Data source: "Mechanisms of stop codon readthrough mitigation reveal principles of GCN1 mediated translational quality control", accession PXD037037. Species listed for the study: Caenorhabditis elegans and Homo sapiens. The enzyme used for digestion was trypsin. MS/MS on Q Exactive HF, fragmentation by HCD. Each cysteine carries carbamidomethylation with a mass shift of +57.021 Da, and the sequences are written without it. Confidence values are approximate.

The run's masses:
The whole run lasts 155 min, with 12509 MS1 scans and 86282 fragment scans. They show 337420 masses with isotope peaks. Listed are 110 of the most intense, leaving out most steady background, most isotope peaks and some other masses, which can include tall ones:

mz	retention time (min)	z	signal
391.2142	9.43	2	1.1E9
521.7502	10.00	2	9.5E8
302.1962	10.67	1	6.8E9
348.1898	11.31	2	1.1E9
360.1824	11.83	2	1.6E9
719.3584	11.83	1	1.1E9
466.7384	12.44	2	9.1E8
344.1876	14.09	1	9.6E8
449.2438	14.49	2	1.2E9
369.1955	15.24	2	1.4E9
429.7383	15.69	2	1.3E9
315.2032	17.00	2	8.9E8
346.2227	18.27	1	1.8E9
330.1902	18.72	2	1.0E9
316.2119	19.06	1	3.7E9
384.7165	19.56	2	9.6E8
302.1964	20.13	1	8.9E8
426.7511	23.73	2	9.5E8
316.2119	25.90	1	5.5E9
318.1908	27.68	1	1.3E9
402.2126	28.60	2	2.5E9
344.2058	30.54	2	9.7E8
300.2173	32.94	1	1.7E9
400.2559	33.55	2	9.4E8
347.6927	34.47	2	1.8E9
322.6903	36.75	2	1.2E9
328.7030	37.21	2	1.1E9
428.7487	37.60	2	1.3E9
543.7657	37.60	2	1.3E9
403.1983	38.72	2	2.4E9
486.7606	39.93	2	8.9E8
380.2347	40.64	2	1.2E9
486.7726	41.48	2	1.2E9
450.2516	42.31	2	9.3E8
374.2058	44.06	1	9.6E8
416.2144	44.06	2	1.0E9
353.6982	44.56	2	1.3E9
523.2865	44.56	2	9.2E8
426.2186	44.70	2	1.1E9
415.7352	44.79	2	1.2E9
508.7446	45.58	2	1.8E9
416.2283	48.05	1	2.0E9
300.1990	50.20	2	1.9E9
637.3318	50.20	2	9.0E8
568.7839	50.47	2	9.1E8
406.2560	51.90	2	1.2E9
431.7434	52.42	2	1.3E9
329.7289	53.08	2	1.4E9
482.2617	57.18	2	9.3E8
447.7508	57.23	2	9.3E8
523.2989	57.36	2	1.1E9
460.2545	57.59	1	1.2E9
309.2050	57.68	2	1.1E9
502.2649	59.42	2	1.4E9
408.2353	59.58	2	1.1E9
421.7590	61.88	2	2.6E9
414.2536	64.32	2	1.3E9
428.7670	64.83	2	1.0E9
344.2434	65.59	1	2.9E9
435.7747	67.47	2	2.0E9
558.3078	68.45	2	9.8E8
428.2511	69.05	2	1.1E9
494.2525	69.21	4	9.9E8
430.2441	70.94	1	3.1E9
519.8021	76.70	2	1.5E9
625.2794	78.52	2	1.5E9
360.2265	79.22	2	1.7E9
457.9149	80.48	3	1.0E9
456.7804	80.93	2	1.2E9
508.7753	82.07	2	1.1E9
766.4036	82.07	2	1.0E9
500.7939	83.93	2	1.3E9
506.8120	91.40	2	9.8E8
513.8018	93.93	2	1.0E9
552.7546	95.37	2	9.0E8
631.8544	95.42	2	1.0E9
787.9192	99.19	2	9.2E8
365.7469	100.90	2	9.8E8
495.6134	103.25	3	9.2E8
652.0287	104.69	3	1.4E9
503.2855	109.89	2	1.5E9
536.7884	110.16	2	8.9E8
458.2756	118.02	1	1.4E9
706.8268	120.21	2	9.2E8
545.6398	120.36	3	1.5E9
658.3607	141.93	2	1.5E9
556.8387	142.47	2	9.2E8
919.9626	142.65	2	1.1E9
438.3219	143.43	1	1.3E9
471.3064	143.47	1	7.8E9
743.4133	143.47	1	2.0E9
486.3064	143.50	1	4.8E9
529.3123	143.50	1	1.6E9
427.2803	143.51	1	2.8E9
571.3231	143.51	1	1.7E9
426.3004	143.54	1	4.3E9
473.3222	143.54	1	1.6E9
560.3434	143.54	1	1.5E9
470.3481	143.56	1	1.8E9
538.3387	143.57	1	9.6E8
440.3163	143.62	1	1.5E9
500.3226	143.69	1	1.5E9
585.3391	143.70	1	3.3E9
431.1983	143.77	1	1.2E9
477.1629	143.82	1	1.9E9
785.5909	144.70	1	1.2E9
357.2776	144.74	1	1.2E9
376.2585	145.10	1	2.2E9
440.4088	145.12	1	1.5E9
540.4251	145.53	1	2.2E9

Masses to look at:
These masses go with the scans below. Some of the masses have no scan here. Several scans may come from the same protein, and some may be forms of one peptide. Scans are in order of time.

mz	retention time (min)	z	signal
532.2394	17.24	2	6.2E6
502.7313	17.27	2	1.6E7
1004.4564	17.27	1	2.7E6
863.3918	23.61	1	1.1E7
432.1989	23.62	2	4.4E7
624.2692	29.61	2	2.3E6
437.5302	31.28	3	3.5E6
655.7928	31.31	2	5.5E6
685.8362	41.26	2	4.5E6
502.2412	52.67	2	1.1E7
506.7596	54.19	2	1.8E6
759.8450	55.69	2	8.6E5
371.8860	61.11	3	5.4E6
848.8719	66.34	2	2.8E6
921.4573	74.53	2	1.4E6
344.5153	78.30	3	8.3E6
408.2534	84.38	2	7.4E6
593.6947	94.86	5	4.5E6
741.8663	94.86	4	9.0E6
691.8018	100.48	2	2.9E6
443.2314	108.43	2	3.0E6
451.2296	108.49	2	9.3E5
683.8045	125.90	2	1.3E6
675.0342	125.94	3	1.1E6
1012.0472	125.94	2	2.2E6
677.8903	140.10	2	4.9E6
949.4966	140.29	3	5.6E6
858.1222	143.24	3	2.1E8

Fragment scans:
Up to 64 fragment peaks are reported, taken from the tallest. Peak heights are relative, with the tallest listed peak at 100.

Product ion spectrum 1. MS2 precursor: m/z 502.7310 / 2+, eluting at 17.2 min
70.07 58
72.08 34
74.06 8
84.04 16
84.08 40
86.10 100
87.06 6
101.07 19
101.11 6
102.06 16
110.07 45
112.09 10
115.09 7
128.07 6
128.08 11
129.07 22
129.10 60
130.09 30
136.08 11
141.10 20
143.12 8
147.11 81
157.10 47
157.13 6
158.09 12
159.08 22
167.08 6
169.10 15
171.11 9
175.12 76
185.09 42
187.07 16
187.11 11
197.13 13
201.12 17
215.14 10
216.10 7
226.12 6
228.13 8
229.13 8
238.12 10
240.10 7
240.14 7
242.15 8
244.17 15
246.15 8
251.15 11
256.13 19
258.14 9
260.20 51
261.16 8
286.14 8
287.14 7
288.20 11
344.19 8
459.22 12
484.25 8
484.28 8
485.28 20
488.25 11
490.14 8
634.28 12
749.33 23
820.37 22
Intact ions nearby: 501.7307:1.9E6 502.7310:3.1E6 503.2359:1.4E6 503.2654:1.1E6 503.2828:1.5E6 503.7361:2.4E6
Call: SPASGDDDIK
Confidence in the match: confident, 99%
From: Probable 26S proteasome regulatory subunit rpn-6.1 (rpn-6.1, Q20938)
Peak identities: 147.11 y1, 260.20 y2, 749.33 y7, 820.37 y8, 459.22 y9^2, 185.09 b2, 256.13 b3, 129.10 y1-H2O, 130.09 y1-NH3, 167.08 b2-H2O, 238.12 b3-H2O, 157.10 a2, 228.13 a3, 141.10 internal-PA-CO, 159.08 internal-AS, 169.10 internal-PA, 216.10 internal-ASG, 70.07 imm P, 84.08 imm K-NH3, 86.10 imm L/I, 101.11 imm K

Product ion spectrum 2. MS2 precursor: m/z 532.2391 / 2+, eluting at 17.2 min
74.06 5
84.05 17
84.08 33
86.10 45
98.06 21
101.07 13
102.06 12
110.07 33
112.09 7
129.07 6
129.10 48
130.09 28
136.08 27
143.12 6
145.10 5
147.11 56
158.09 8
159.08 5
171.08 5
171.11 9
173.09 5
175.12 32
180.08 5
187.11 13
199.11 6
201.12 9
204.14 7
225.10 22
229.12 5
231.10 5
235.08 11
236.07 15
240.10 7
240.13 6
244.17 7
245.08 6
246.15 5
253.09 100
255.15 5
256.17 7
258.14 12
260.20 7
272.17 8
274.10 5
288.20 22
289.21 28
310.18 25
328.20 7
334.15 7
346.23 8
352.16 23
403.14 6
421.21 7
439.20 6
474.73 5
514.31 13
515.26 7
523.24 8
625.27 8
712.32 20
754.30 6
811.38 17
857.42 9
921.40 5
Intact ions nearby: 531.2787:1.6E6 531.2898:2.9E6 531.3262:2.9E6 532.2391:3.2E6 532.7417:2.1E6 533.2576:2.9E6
Call: DHVSADEYK
Confidence in the match: confident, 99%
From: Vacuolar protein sorting-associated protein 28 homolog (vps-28, Q9NA26)
Peak identities: 147.11 y1, 310.18 y2, 712.32 y6, 811.38 y7, 474.73 y8^2, 253.09 b2, 352.16 b3, 754.30 b7, 129.10 y1-H2O, 130.09 y1-NH3, 421.21 y3-H2O, 235.08 b2-H2O, 334.15 b3-H2O, 225.10 a2, 523.24 precursor-H2O^2, 159.08 internal-SA, 187.11 internal-VS, 240.13 internal-VSA-H2O, 245.08 internal-DE, 258.14 internal-VSA, 274.10 internal-SAD, 403.14 internal-SADE, 84.05 imm E-H2O, 84.08 imm K-NH3, 102.06 imm E, 110.07 imm H, 136.08 imm Y

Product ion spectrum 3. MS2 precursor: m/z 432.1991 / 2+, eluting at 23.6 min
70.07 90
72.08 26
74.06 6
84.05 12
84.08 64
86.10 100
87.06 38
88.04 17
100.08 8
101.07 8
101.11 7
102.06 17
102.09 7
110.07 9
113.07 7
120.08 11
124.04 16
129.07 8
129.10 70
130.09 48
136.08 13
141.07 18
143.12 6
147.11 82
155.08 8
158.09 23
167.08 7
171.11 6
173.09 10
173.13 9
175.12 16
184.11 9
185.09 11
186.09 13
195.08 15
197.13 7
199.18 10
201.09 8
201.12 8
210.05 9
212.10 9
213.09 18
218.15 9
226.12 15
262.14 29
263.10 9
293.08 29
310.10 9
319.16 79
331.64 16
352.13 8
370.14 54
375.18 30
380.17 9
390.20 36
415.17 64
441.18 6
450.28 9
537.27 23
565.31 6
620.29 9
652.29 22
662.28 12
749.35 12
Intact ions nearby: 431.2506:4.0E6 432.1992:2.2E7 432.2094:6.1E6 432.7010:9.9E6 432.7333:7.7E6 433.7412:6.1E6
Call: NPDFAGDK
Confidence in the match: confident, 99%
From: Eukaryotic translation initiation factor 2 subunit 2 (eif-2beta, Q21230)
Peak identities: 147.11 y1, 262.14 y2, 319.16 y3, 390.20 y4, 537.27 y5, 652.29 y6, 749.35 y7, 375.18 y7^2, 212.10 b2, 129.10 y1-H2O, 130.09 y1-NH3, 195.08 b2-NH3, 310.10 b3-NH3, 87.06 a1, 184.11 a2, 70.07 imm P, 84.08 imm K-NH3, 88.04 imm D, 101.11 imm K, 120.08 imm F

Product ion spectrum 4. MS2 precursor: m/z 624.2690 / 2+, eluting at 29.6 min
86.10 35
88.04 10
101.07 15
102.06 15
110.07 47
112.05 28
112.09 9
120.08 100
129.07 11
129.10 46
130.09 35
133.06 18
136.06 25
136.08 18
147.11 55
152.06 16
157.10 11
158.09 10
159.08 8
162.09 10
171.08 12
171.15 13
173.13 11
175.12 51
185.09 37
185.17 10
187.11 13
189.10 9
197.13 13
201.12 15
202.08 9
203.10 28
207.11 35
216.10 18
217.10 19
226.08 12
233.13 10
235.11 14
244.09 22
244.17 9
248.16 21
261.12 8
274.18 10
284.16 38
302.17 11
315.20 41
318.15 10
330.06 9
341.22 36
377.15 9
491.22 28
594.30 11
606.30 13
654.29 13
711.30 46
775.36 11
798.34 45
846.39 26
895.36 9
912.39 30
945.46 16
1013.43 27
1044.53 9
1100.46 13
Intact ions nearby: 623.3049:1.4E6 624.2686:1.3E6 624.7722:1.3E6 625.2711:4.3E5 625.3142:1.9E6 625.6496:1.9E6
Call: FSTNSGYSNDR
Confidence in the match: confident, 99%
From: DOMON domain-containing protein (C13B4.1, A0A486WXC8)
Peak identities: 175.12 y1, 491.22 y4, 654.29 y5, 711.30 y6, 798.34 y7, 912.39 y8, 1013.43 y9, 1100.46 y10, 235.11 b2, 158.09 y1-NH3, 895.36 y8-NH3, 217.10 b2-H2O, 318.15 b3-H2O, 207.11 a2, 88.04 imm D, 112.09 imm R-NH3, 120.08 imm F, 136.08 imm Y

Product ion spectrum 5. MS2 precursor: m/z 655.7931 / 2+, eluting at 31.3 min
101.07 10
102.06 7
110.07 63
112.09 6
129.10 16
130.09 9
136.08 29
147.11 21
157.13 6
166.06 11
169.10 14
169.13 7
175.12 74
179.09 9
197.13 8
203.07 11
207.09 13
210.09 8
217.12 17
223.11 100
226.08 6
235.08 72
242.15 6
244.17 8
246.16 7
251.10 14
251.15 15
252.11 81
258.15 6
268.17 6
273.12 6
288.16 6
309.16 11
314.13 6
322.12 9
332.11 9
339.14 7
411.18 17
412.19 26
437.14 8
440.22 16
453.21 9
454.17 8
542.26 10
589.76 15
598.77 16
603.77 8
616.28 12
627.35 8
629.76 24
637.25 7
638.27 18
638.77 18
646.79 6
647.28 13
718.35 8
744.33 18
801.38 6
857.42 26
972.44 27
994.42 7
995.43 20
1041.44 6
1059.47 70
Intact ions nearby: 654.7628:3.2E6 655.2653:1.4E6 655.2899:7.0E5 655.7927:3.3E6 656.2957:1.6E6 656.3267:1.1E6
Call: NHSDIQYYDR
Confidence in the match: confident, 99%
From: Endonuclease/exonuclease/phosphatase family protein (C01B10.3, Q17543)
Peak identities: 175.12 y1, 453.21 y3, 616.28 y4, 744.33 y5, 857.42 y6, 972.44 y7, 1059.47 y8, 598.77 y9^2, 252.11 b2, 339.14 b3, 454.17 b4, 273.12 y2-NH3, 589.76 y9-H2O^2, 235.08 b2-NH3, 322.12 b3-NH3, 437.14 b4-NH3, 646.79 precursor-H2O^2, 647.28 precursor-NH3^2, 203.07 internal-SD, 242.15 internal-IQ, 101.07 imm Q, 110.07 imm H, 112.09 imm R-NH3, 136.08 imm Y

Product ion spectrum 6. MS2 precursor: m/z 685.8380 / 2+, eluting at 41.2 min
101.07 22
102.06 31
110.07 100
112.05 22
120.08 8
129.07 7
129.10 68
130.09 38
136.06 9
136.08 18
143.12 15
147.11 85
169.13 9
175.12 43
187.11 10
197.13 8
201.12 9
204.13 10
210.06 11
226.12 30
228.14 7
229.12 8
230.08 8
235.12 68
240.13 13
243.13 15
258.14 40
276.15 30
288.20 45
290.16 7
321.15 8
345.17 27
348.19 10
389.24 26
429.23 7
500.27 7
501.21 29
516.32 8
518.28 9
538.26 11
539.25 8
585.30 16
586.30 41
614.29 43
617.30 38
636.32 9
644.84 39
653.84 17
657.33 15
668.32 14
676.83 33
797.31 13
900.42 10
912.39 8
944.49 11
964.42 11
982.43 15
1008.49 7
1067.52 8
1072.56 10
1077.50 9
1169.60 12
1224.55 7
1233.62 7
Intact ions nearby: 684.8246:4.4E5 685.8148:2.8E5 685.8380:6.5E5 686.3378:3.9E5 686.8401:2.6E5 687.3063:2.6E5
Call: HPQM[+15.9949]TEIELEK
Confidence in the match: confident, 99%
From: Major facilitator superfamily (MFS) profile domain-containing protein (CELE_Y15E3A.4, Q9U2R3)
Peak identities: 147.11 y1, 276.15 y2, 389.24 y3, 518.28 y4, 1008.49 y8, 1233.62 y10, 617.30 y10^2, 235.12 b2, 982.43 b8, 1224.55 b10, 129.10 y1-H2O, 130.09 y1-NH3, 258.14 y2-H2O, 500.27 y4-H2O, 944.49 y8-CH4SO, 345.17 b3-H2O, 964.42 b8-H2O, 1077.50 b9-H2O, 539.25 b9-H2O^2, 653.84 precursor-CH4SO^2, 676.83 precursor-H2O^2, 226.12 internal-PQ, 243.13 internal-EI, 101.07 imm Q, 102.06 imm E, 110.07 imm H

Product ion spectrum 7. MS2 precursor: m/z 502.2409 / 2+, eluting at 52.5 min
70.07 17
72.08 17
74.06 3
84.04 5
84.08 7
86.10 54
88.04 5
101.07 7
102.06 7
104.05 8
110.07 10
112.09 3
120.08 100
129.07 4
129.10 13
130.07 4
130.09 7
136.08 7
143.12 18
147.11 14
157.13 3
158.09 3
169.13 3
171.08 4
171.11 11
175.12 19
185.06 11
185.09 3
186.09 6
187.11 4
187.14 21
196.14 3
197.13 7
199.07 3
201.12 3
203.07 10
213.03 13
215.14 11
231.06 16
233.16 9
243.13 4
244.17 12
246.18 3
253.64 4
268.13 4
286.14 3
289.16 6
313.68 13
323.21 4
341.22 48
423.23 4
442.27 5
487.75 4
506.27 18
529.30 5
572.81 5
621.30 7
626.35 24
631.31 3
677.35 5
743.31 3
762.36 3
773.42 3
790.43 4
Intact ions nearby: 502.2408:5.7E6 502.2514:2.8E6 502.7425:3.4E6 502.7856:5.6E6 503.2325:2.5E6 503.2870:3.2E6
Call: DDFPSTPPK
Confidence in the match: confident, 99%
From: SUMO-conjugating enzyme UBC9 (ubc-9, Q95017)
Peak identities: 147.11 y1, 244.17 y2, 341.22 y3, 442.27 y4, 529.30 y5, 626.35 y6, 313.68 y6^2, 773.42 y7, 231.06 b2, 129.10 y1-H2O, 130.09 y1-NH3, 323.21 y3-H2O, 88.04 a1, 203.07 a2, 185.09 internal-PS, 268.13 internal-PST-H2O, 286.14 internal-PST, 70.07 imm P, 74.06 imm T, 84.08 imm K-NH3, 120.08 imm F

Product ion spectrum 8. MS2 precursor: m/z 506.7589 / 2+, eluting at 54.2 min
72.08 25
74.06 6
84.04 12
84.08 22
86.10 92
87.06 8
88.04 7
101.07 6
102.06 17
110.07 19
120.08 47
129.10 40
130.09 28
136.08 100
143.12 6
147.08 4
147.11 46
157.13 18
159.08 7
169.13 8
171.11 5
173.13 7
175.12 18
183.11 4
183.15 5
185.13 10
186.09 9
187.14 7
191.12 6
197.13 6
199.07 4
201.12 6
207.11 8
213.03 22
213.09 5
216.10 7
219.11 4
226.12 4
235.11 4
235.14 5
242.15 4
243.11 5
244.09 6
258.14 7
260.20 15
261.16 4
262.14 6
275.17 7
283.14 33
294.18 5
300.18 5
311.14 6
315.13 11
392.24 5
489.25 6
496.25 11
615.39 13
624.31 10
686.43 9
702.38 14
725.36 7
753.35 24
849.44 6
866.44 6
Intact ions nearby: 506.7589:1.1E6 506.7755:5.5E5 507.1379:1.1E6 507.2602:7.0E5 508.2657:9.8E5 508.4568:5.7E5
Call: YFANELQK
Confidence in the match: confident, 98%
From: Transmembrane protein 188 (nepr-1, A5PEW7)
Peak identities: 147.11 y1, 275.17 y2, 702.38 y6, 849.44 y7, 311.14 b2, 129.10 y1-H2O, 130.09 y1-NH3, 258.14 y2-NH3, 283.14 a2, 186.09 internal-AN, 191.12 internal-FA-CO, 216.10 internal-NE-CO, 219.11 internal-FA, 242.15 internal-LQ, 244.09 internal-NE, 315.13 internal-ANE, 84.04 imm E-H2O, 84.08 imm K-NH3, 86.10 imm L/I, 87.06 imm N, 101.07 imm Q, 102.06 imm E, 120.08 imm F, 136.08 imm Y

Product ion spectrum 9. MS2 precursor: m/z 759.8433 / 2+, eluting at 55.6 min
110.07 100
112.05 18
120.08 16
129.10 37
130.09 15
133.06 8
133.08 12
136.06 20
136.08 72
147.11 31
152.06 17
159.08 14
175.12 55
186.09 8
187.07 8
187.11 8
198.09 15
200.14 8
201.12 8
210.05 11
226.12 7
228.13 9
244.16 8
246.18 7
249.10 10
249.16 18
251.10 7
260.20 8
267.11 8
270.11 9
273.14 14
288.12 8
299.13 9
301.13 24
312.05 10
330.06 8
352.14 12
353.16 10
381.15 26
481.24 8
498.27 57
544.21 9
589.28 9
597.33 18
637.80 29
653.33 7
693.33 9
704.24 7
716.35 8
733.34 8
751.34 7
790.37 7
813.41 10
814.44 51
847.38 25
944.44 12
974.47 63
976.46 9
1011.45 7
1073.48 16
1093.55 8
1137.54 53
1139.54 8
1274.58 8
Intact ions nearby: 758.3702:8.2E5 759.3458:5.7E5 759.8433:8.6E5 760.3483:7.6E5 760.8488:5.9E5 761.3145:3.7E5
Call: SATGEEMTDVPPER
Confidence in the match: confident, 99%
From: Major facilitator superfamily (MFS) profile domain-containing protein (CELE_Y15E3A.4, Q9U2R3)
Peak identities: 175.12 y1, 498.27 y4, 597.33 y5, 813.41 y7, 944.44 y8, 1073.48 y9, 159.08 b2, 481.24 y4-NH3, 299.13 b4-H2O

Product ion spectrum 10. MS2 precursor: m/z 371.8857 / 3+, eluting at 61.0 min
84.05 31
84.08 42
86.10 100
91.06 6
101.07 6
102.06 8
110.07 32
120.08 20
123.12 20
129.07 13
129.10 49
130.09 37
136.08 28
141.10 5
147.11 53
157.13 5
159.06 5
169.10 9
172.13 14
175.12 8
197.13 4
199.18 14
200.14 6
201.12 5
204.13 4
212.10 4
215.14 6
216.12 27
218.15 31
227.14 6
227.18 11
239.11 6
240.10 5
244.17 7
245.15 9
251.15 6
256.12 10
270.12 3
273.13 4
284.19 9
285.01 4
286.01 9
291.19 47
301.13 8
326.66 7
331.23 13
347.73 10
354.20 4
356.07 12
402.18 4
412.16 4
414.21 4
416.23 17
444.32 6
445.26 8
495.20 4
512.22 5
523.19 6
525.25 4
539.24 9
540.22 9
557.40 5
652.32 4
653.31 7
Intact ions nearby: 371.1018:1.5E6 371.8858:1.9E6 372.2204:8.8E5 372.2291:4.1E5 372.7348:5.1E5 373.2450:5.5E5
Call: QQYHLIIAK
Confidence in the match: confident, 99%
From: DOMON domain-containing protein (C13B4.1, A0A486WXC8)
Peak identities: 147.11 y1, 218.15 y2, 331.23 y3, 444.32 y4, 557.40 y5, 347.73 y6^2, 129.10 y1-H2O, 130.09 y1-NH3, 200.14 y2-H2O, 201.12 y2-NH3, 239.11 b2-H2O, 240.10 b2-NH3, 402.18 b3-H2O, 539.24 b4-H2O, 540.22 b4-NH3, 270.12 b4-H2O^2, 652.32 b5-H2O, 653.31 b5-NH3, 326.66 b5-H2O^2, 101.07 a1, 199.18 internal-LI-CO, 227.18 internal-LI, 251.15 internal-HL, 273.13 internal-YH-CO, 301.13 internal-YH, 414.21 internal-YHL, 84.05 imm Q-NH3, 84.08 imm K-NH3, 86.10 imm L/I, 110.07 imm H, 136.08 imm Y

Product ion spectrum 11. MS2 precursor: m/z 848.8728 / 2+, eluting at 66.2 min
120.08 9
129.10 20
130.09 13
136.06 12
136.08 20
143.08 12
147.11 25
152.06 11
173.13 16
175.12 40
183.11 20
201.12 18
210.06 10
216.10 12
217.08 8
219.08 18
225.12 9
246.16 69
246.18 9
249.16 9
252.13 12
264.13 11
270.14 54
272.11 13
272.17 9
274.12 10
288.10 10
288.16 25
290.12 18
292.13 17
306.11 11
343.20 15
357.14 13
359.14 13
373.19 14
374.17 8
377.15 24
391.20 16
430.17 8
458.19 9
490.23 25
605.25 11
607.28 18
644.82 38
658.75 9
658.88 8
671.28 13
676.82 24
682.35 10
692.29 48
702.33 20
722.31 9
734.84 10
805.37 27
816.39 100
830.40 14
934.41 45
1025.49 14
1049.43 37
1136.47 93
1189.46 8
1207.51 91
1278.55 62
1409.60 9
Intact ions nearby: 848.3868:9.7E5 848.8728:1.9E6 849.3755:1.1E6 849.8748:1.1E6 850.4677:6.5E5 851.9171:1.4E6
Call: LSSMAASDEISDEDAR
Confidence in the match: confident, 99%
From: Vacuolar protein sorting-associated protein 28 homolog (vps-28, Q9NA26)
Peak identities: 175.12 y1, 246.16 y2, 605.25 y5, 692.29 y6, 805.37 y7, 934.41 y8, 1049.43 y9, 1136.47 y10, 1278.55 y12, 1409.60 y13, 201.12 b2, 288.16 b3, 1207.51 b12, 183.11 b2-H2O, 270.14 b3-H2O, 173.13 a2, 143.08 internal-AA, 219.08 internal-SM, 272.11 internal-SMA-H2O, 288.10 internal-SSM-H2O, 290.12 internal-SMA, 306.11 internal-SSM, 377.15 internal-SSMA

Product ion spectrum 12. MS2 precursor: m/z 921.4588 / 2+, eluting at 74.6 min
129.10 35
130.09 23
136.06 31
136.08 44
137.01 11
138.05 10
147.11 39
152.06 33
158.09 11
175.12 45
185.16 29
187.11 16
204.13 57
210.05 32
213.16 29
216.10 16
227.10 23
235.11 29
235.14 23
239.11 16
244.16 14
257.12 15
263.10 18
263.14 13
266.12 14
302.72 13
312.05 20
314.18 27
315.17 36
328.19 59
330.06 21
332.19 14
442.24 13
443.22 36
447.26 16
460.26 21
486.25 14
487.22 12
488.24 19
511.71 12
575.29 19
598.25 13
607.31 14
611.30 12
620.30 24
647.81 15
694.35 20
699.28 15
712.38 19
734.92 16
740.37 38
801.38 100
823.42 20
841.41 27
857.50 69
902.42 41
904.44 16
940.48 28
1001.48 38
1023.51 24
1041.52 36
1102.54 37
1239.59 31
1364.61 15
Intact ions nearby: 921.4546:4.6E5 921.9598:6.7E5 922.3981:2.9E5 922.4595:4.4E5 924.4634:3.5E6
Call: VLDFQHTVTPEDQQGK
Confidence in the match: confident, 99%
From: Protein NATD1 (CELE_ZK1098.11, G5EE42)
Peak identities: 147.11 y1, 204.13 y2, 332.19 y3, 460.26 y4, 575.29 y5, 801.38 y7, 902.42 y8, 1001.48 y9, 1102.54 y10, 1239.59 y11, 620.30 y11^2, 213.16 b2, 328.19 b3, 740.37 b6, 841.41 b7, 940.48 b8, 1041.52 b9, 129.10 y1-H2O, 130.09 y1-NH3, 187.11 y2-NH3, 314.18 y3-H2O, 315.17 y3-NH3, 442.24 y4-H2O, 443.22 y4-NH3, 611.30 y11-H2O^2, 823.42 b7-H2O, 1023.51 b9-H2O, 185.16 a2, 712.38 a6, 227.10 internal-PE, 235.11 internal-DF-CO, 239.11 internal-HT, 257.12 internal-QQ, 263.10 internal-DF, 598.25 internal-PEDQQ

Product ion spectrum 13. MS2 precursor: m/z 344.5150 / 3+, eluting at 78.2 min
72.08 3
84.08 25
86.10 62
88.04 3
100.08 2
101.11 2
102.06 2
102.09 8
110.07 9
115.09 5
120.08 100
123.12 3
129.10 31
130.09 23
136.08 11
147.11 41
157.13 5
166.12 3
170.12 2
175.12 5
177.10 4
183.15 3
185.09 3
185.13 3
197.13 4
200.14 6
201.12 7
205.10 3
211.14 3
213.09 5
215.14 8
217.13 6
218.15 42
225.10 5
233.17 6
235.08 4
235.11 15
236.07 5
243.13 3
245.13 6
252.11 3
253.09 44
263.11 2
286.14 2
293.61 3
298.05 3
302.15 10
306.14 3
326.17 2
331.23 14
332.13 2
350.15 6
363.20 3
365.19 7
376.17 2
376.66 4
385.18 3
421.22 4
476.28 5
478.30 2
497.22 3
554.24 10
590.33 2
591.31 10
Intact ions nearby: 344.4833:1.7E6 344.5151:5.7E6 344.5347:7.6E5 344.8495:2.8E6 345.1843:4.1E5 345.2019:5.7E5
Call: DHPFGFIAK
Confidence in the match: confident, 99%
From: SUMO-conjugating enzyme UBC9 (ubc-9, Q95017)
Peak identities: 147.11 y1, 218.15 y2, 331.23 y3, 166.12 y3^2, 478.30 y4, 253.09 b2, 350.15 b3, 497.22 b4, 554.24 b5, 129.10 y1-H2O, 130.09 y1-NH3, 200.14 y2-H2O, 201.12 y2-NH3, 235.08 b2-H2O, 332.13 b3-H2O, 88.04 a1, 225.10 a2, 157.13 internal-IA-CO, 185.13 internal-IA, 217.13 internal-PF-CO, 245.13 internal-PF, 302.15 internal-PFG, 84.08 imm K-NH3, 86.10 imm L/I, 101.11 imm K, 110.07 imm H, 120.08 imm F

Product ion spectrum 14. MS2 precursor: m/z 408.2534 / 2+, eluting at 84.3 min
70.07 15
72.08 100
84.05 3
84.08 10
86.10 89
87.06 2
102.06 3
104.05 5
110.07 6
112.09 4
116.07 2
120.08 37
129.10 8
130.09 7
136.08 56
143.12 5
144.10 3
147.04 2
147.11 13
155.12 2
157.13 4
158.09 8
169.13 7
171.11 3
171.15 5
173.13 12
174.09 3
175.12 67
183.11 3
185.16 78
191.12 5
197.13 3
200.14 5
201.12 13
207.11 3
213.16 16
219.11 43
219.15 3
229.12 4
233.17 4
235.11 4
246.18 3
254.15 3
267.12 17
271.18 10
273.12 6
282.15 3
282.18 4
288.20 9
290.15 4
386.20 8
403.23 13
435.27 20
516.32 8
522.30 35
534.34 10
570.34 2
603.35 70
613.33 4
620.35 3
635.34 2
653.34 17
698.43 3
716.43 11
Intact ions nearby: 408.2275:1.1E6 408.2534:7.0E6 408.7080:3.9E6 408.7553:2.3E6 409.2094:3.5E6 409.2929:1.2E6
Call: VLSILDR
Confidence in the match: fairly confident, 95%
From: Probable 26S proteasome regulatory subunit 6B (rpt-3, P46502)
Peak identities: 175.12 y1, 290.15 y2, 403.23 y3, 516.32 y4, 603.35 y5, 716.43 y6, 213.16 b2, 158.09 y1-NH3, 273.12 y2-NH3, 386.20 y3-NH3, 698.43 y6-H2O, 282.18 b3-H2O, 185.16 a2, 173.13 internal-LS-CO, 183.11 internal-LS-H2O, 201.12 internal-LS, 229.12 internal-LD, 72.08 imm V, 86.10 imm L/I, 112.09 imm R-NH3

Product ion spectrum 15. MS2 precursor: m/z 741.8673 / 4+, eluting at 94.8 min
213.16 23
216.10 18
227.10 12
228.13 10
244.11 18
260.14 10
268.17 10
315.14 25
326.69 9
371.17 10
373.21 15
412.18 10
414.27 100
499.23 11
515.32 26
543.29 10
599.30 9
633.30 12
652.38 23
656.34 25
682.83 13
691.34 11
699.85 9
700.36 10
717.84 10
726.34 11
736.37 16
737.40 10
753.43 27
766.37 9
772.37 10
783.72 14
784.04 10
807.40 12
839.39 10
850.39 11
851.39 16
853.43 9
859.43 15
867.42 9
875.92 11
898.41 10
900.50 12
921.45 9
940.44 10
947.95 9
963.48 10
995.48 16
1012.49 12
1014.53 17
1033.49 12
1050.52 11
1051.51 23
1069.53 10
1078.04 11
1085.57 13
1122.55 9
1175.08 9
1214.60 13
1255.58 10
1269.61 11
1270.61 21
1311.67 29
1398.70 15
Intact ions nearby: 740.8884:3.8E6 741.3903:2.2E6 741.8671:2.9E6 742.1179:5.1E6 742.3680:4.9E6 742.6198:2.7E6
Call: TTWGAVGHGALYHSQSPEANFTHTPGLK
Confidence in the match: confident, 99%
From: 2-oxoisovalerate dehydrogenase subunit beta, mitochondrial (bckd-1b, Q93619)
Peak identities: 414.27 y4, 515.32 y5, 652.38 y6, 326.69 y6^2, 753.43 y7, 900.50 y8, 1014.53 y9, 1085.57 y10, 543.29 y10^2, 1311.67 y12, 656.34 y12^2, 1398.70 y13, 699.85 y13^2, 807.40 y15^2, 1078.04 y20^2, 1175.08 y22^2, 783.72 y22^3, 859.43 y25^3, 921.45 y26^3, 867.42 b9, 1214.60 b12, 875.92 b17^2, 940.44 b18^2, 599.30 y11-NH3^2, 691.34 y13-NH3^2, 1069.53 y20-NH3^2, 371.17 b3-H2O, 499.23 b5-H2O, 216.10 internal-SQ, 227.10 internal-PE, 228.13 internal-GAV, 244.11 internal-WG, 268.17 internal-PGL, 315.14 internal-WGA, 412.18 internal-PEAN, 700.36 y13^2+i

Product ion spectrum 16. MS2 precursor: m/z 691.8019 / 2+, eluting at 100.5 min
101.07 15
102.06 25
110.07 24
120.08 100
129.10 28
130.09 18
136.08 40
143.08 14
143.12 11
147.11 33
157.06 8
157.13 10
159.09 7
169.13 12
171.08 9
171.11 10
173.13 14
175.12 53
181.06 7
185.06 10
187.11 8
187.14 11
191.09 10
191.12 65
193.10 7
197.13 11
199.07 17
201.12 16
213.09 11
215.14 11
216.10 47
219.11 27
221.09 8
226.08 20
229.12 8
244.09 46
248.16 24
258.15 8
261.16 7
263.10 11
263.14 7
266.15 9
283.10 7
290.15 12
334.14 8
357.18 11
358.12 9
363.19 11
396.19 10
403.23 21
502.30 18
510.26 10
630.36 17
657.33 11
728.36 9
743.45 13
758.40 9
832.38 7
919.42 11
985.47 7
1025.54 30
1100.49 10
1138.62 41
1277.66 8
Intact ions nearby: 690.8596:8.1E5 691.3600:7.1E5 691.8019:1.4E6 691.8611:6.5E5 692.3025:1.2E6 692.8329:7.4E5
Call: AFDSSM[+15.9949]AFFDTK
Confidence in the match: confident, 99%
From: Endonuclease/exonuclease/phosphatase family protein (C01B10.3, Q17543)
Peak identities: 147.11 y1, 248.16 y2, 363.19 y3, 510.26 y4, 657.33 y5, 728.36 y6, 219.11 b2, 334.14 b3, 129.10 y1-H2O, 130.09 y1-NH3, 985.47 y9-CH4SO, 1100.49 y10-CH4SO, 191.12 a2, 120.08 imm F

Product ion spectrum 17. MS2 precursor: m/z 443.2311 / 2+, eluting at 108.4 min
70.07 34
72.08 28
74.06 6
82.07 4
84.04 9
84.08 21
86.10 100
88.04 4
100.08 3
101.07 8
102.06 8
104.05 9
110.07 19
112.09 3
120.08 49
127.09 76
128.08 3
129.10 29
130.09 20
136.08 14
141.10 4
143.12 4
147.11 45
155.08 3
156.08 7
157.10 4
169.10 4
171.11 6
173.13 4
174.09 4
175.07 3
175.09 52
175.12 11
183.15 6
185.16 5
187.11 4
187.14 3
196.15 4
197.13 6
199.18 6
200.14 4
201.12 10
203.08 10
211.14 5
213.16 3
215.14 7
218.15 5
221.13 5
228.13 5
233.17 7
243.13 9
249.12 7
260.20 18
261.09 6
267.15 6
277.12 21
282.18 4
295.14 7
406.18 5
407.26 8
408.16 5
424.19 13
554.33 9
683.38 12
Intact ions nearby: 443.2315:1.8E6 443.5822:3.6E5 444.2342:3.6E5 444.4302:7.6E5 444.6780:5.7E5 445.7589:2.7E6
Call: AMEFFIK
Confidence in the match: confident, 99%
From: Protein NATD1 (CELE_ZK1098.11, G5EE42)
Peak identities: 147.11 y1, 260.20 y2, 407.26 y3, 554.33 y4, 683.38 y5, 203.08 b2, 129.10 y1-H2O, 130.09 y1-NH3, 175.09 a2, 249.12 internal-EF-CO, 261.09 internal-ME, 267.15 internal-FF-CO, 277.12 internal-EF, 295.14 internal-FF, 406.18 internal-EFF-H2O, 408.16 internal-MEF, 424.19 internal-EFF, 84.04 imm E-H2O, 84.08 imm K-NH3, 86.10 imm L/I, 102.06 imm E, 104.05 imm M, 120.08 imm F

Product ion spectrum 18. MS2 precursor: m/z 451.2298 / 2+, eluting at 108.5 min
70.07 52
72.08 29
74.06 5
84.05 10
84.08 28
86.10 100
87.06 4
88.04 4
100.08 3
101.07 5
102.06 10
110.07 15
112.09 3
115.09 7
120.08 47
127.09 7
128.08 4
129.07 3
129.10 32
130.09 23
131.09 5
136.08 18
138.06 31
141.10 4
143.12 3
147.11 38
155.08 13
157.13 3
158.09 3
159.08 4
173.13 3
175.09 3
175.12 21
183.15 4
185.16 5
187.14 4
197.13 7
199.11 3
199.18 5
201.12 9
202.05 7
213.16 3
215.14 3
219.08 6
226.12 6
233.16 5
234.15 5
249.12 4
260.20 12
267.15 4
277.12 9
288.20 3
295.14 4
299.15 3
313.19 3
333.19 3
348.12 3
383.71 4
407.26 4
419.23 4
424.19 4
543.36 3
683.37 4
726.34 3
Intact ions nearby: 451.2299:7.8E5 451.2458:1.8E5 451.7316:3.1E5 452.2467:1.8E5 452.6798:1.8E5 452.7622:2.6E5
Against scan 17, the neutral mass is about 16.00 Da heavier. Recurring here: scan 17's y1, y2, y3 and y5. Moved by the same mass: that scan's b2 to 219.08.
Call: AM[+15.9949]EFFIK
Confidence in the match: confident, 98%
From: Protein NATD1 (CELE_ZK1098.11, G5EE42)
Peak identities: 147.11 y1, 260.20 y2, 407.26 y3, 683.37 y5, 219.08 b2, 348.12 b3, 129.10 y1-H2O, 130.09 y1-NH3, 333.19 y5-H2O^2, 155.08 b2-CH4SO, 419.23 precursor-CH4SO^2, 424.19 internal-EFF, 84.05 imm E-H2O, 84.08 imm K-NH3, 86.10 imm L/I, 102.06 imm E, 120.08 imm F

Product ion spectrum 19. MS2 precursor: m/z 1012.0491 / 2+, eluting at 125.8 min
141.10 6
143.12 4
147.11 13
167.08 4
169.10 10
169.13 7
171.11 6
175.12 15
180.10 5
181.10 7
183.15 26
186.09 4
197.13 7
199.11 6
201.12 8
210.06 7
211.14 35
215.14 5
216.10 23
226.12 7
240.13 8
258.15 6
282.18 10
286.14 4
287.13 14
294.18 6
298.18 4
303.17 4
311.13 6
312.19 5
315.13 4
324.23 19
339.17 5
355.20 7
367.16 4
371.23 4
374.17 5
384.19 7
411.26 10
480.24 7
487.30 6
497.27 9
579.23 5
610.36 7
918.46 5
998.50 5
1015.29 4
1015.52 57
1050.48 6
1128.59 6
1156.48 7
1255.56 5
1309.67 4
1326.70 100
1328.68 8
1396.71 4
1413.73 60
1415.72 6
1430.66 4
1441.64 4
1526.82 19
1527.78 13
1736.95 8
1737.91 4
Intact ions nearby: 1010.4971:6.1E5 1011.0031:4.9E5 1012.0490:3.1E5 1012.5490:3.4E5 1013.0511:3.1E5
Call: TNAPLLSPTLPSTNEALQR
Confidence in the match: confident, 99%
From: Atypical kinase coq-8, mitochondrial (coq-8, Q18486)
Peak identities: 175.12 y1, 303.17 y2, 487.30 y4, 918.46 y8, 1015.52 y9, 1326.70 y12, 1413.73 y13, 1526.82 y14, 1736.95 y16, 216.10 b2, 287.13 b3, 384.19 b4, 497.27 b5, 610.36 b6, 1309.67 y12-NH3, 1396.71 y13-NH3, 367.16 b4-NH3, 480.24 b5-NH3, 141.10 internal-AP-CO, 169.10 internal-AP, 171.11 internal-PT-CO, 181.10 internal-PT-H2O, 183.15 internal-PL-CO, 186.09 internal-NA, 197.13 internal-TL-H2O, 199.11 internal-PT, 201.12 internal-LS, 211.14 internal-PL, 215.14 internal-TL, 282.18 internal-APL, 294.18 internal-PTL-H2O, 298.18 internal-LSP, 312.19 internal-PTL, 315.13 internal-NEA, 324.23 internal-PLL, 411.26 internal-PLLS

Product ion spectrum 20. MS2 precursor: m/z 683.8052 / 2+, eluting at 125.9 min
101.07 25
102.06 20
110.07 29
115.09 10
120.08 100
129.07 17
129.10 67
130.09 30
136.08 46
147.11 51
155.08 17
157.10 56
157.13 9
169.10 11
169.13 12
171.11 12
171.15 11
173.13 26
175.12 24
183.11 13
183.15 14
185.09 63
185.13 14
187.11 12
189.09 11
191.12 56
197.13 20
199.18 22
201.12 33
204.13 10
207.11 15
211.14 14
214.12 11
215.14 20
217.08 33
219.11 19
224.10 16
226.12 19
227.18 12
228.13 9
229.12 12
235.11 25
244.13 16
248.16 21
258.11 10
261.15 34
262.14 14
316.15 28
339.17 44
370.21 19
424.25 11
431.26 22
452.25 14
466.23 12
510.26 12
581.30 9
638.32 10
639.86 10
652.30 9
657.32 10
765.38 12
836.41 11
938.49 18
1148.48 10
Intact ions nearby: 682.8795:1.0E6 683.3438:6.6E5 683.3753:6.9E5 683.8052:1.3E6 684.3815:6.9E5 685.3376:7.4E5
Compared with scan 16, the neutral mass is about 15.99 Da lighter. Shared peaks include that scan's b2, y1, y2, y4 and y5.
Call: AFDSSMAFFDTK
Confidence in the match: fairly confident, 90%
From: Endonuclease/exonuclease/phosphatase family protein (C01B10.3, Q17543)
Peak identities: 147.11 y1, 248.16 y2, 510.26 y4, 657.32 y5, 1148.48 y10, 219.11 b2, 129.10 y1-H2O, 130.09 y1-NH3, 191.12 a2, 120.08 imm F

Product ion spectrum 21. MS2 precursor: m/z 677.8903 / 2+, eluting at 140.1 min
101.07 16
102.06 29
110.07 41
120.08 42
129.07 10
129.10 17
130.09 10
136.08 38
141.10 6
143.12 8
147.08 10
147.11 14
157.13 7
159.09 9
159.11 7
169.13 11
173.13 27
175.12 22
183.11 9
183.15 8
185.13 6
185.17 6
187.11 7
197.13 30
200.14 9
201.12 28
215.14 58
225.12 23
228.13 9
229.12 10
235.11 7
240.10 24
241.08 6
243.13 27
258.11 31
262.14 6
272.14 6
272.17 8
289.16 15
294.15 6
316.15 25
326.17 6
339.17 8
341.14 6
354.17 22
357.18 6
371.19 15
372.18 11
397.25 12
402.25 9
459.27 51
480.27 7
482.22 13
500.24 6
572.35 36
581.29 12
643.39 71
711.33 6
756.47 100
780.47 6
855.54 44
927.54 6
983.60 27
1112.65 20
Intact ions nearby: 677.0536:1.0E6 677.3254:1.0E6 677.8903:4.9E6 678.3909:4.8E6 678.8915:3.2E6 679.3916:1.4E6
Call: ELEQVLAIGLGGR
Confidence in the match: confident, 99%
From: Alpha-actinin, sarcomeric (atn-1, Q23158)
Peak identities: 175.12 y1, 289.16 y3, 402.25 y4, 459.27 y5, 572.35 y6, 643.39 y7, 756.47 y8, 855.54 y9, 983.60 y10, 1112.65 y11, 243.13 b2, 372.18 b3, 500.24 b4, 272.14 y3-NH3, 225.12 b2-H2O, 354.17 b3-H2O, 482.22 b4-H2O, 581.29 b5-H2O, 102.06 a1, 215.14 a2, 157.13 internal-LA-CO, 185.13 internal-LA, 200.14 internal-QV-CO, 228.13 internal-QV, 240.10 internal-EQ-H2O, 258.11 internal-EQ, 339.17 internal-EQV-H2O, 357.18 internal-EQV, 371.19 internal-LEQ, 101.07 imm Q

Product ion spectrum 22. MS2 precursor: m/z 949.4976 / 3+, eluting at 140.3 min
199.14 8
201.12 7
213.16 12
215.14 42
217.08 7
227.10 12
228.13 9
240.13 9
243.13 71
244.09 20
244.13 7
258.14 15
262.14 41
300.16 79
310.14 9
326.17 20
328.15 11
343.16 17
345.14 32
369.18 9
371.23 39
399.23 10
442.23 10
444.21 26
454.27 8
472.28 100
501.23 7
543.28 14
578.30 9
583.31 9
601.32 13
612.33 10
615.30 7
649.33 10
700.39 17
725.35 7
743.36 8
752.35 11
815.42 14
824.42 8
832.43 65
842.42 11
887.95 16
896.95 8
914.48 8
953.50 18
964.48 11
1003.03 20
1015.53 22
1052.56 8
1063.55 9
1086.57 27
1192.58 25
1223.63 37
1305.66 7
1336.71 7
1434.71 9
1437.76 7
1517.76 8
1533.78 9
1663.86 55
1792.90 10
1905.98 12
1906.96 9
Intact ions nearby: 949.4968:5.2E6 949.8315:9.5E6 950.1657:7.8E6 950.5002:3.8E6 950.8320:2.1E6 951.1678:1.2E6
Call: LEGVTDQVVLEPETIHATVDVEPIDK
Confidence in the match: confident, 99%
From: Atypical kinase coq-8, mitochondrial (coq-8, Q18486)
Peak identities: 262.14 y2, 472.28 y4, 601.32 y5, 700.39 y6, 815.42 y7, 914.48 y8, 1015.53 y9, 1086.57 y10, 1223.63 y11, 1336.71 y12, 1437.76 y13, 1663.86 y15, 832.43 y15^2, 1792.90 y16, 896.95 y16^2, 1905.98 y17, 953.50 y17^2, 1003.03 y18^2, 1052.56 y19^2, 243.13 b2, 300.16 b3, 615.30 b6, 743.36 b7, 842.42 b8, 454.27 y4-H2O, 583.31 y5-H2O, 887.95 y16-H2O^2, 725.35 b7-H2O, 824.42 b8-H2O, 215.14 a2, 199.14 internal-VV, 201.12 internal-VT, 213.16 internal-VL, 217.08 internal-TD, 227.10 internal-EP, 228.13 internal-QV, 240.13 internal-GVT-H2O, 244.09 internal-DQ, 258.14 internal-GVT, 310.14 internal-PET-H2O, 326.17 internal-VEP, 328.15 internal-PET, 343.16 internal-DQV, 345.14 internal-TDQ, 442.23 internal-DQVV, 444.21 internal-VTDQ, 578.30 internal-PETIH, 649.33 internal-PETIHA

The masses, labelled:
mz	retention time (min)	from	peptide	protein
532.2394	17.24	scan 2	DHVSADEYK	vps-28
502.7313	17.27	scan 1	SPASGDDDIK	rpn-6.1
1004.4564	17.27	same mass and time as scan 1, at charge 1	SPASGDDDIK	rpn-6.1
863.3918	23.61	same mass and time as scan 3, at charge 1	NPDFAGDK	eif-2beta
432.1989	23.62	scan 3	NPDFAGDK	eif-2beta
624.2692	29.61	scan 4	FSTNSGYSNDR	C13B4.1
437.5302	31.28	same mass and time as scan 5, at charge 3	NHSDIQYYDR	C01B10.3
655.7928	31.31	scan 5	NHSDIQYYDR	C01B10.3
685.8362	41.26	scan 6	HPQM[+15.9949]TEIELEK	Major facilitator superfamily (MFS) profile domain-containing protein (Q9U2R3)
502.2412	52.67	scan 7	DDFPSTPPK	ubc-9
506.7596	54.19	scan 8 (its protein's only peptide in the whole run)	YFANELQK	nepr-1 (rests on one peptide)
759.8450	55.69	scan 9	SATGEEMTDVPPER	Major facilitator superfamily (MFS) profile domain-containing protein (Q9U2R3)
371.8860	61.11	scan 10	QQYHLIIAK	C13B4.1
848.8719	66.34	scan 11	LSSMAASDEISDEDAR	vps-28
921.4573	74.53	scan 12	VLDFQHTVTPEDQQGK	Protein NATD1 (G5EE42)
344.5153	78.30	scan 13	DHPFGFIAK	ubc-9
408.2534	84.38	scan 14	VLSILDR	rpt-3
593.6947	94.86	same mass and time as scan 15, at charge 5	TTWGAVGHGALYHSQSPEANFTHTPGLK	bckd-1b
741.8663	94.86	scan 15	TTWGAVGHGALYHSQSPEANFTHTPGLK	bckd-1b
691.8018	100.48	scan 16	AFDSSM[+15.9949]AFFDTK	C01B10.3
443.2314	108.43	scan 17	AMEFFIK	Protein NATD1 (G5EE42)
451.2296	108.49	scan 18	AM[+15.9949]EFFIK	Protein NATD1 (G5EE42)
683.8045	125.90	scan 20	AFDSSMAFFDTK	C01B10.3
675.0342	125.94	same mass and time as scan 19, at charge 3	TNAPLLSPTLPSTNEALQR	coq-8
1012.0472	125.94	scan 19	TNAPLLSPTLPSTNEALQR	coq-8
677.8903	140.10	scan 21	ELEQVLAIGLGGR	atn-1
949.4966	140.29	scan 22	LEGVTDQVVLEPETIHATVDVEPIDK	coq-8
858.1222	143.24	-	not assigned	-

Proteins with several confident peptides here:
- Scans 2 and 11: 2 peptides of Vacuolar protein sorting-associated protein 28 homolog (vps-28, Q9NA26). These scans cover residues 47-55 and 173-188 of its 210 residues.
- Scans 4 and 10: 2 peptides of DOMON domain-containing protein (C13B4.1, A0A486WXC8). These scans cover residues 662-672 and 719-727 of its 1025 residues.
- Scans 5, 16 and 20: 2 peptides of Endonuclease/exonuclease/phosphatase family protein (C01B10.3, Q17543). These scans cover residues 76-87 and 99-108 of its 402 residues.
- Scans 6 and 9: 2 peptides of Major facilitator superfamily (MFS) profile domain-containing protein (CELE_Y15E3A.4, Q9U2R3). These scans cover residues 218-228 and 448-461 of its 469 residues.
- Scans 7 and 13: 2 peptides of SUMO-conjugating enzyme UBC9 (ubc-9, Q95017). These scans cover residues 19-27 and 66-74 of its 166 residues.
- Scans 12, 17 and 18: 2 peptides of Protein NATD1 (CELE_ZK1098.11, G5EE42). These scans cover residues 11-17 and 35-50 of its 100 residues.
- Scans 19 and 22: 2 peptides of Atypical kinase coq-8, mitochondrial (coq-8, Q18486). These scans cover residues 68-86 and 216-241 of its 755 residues.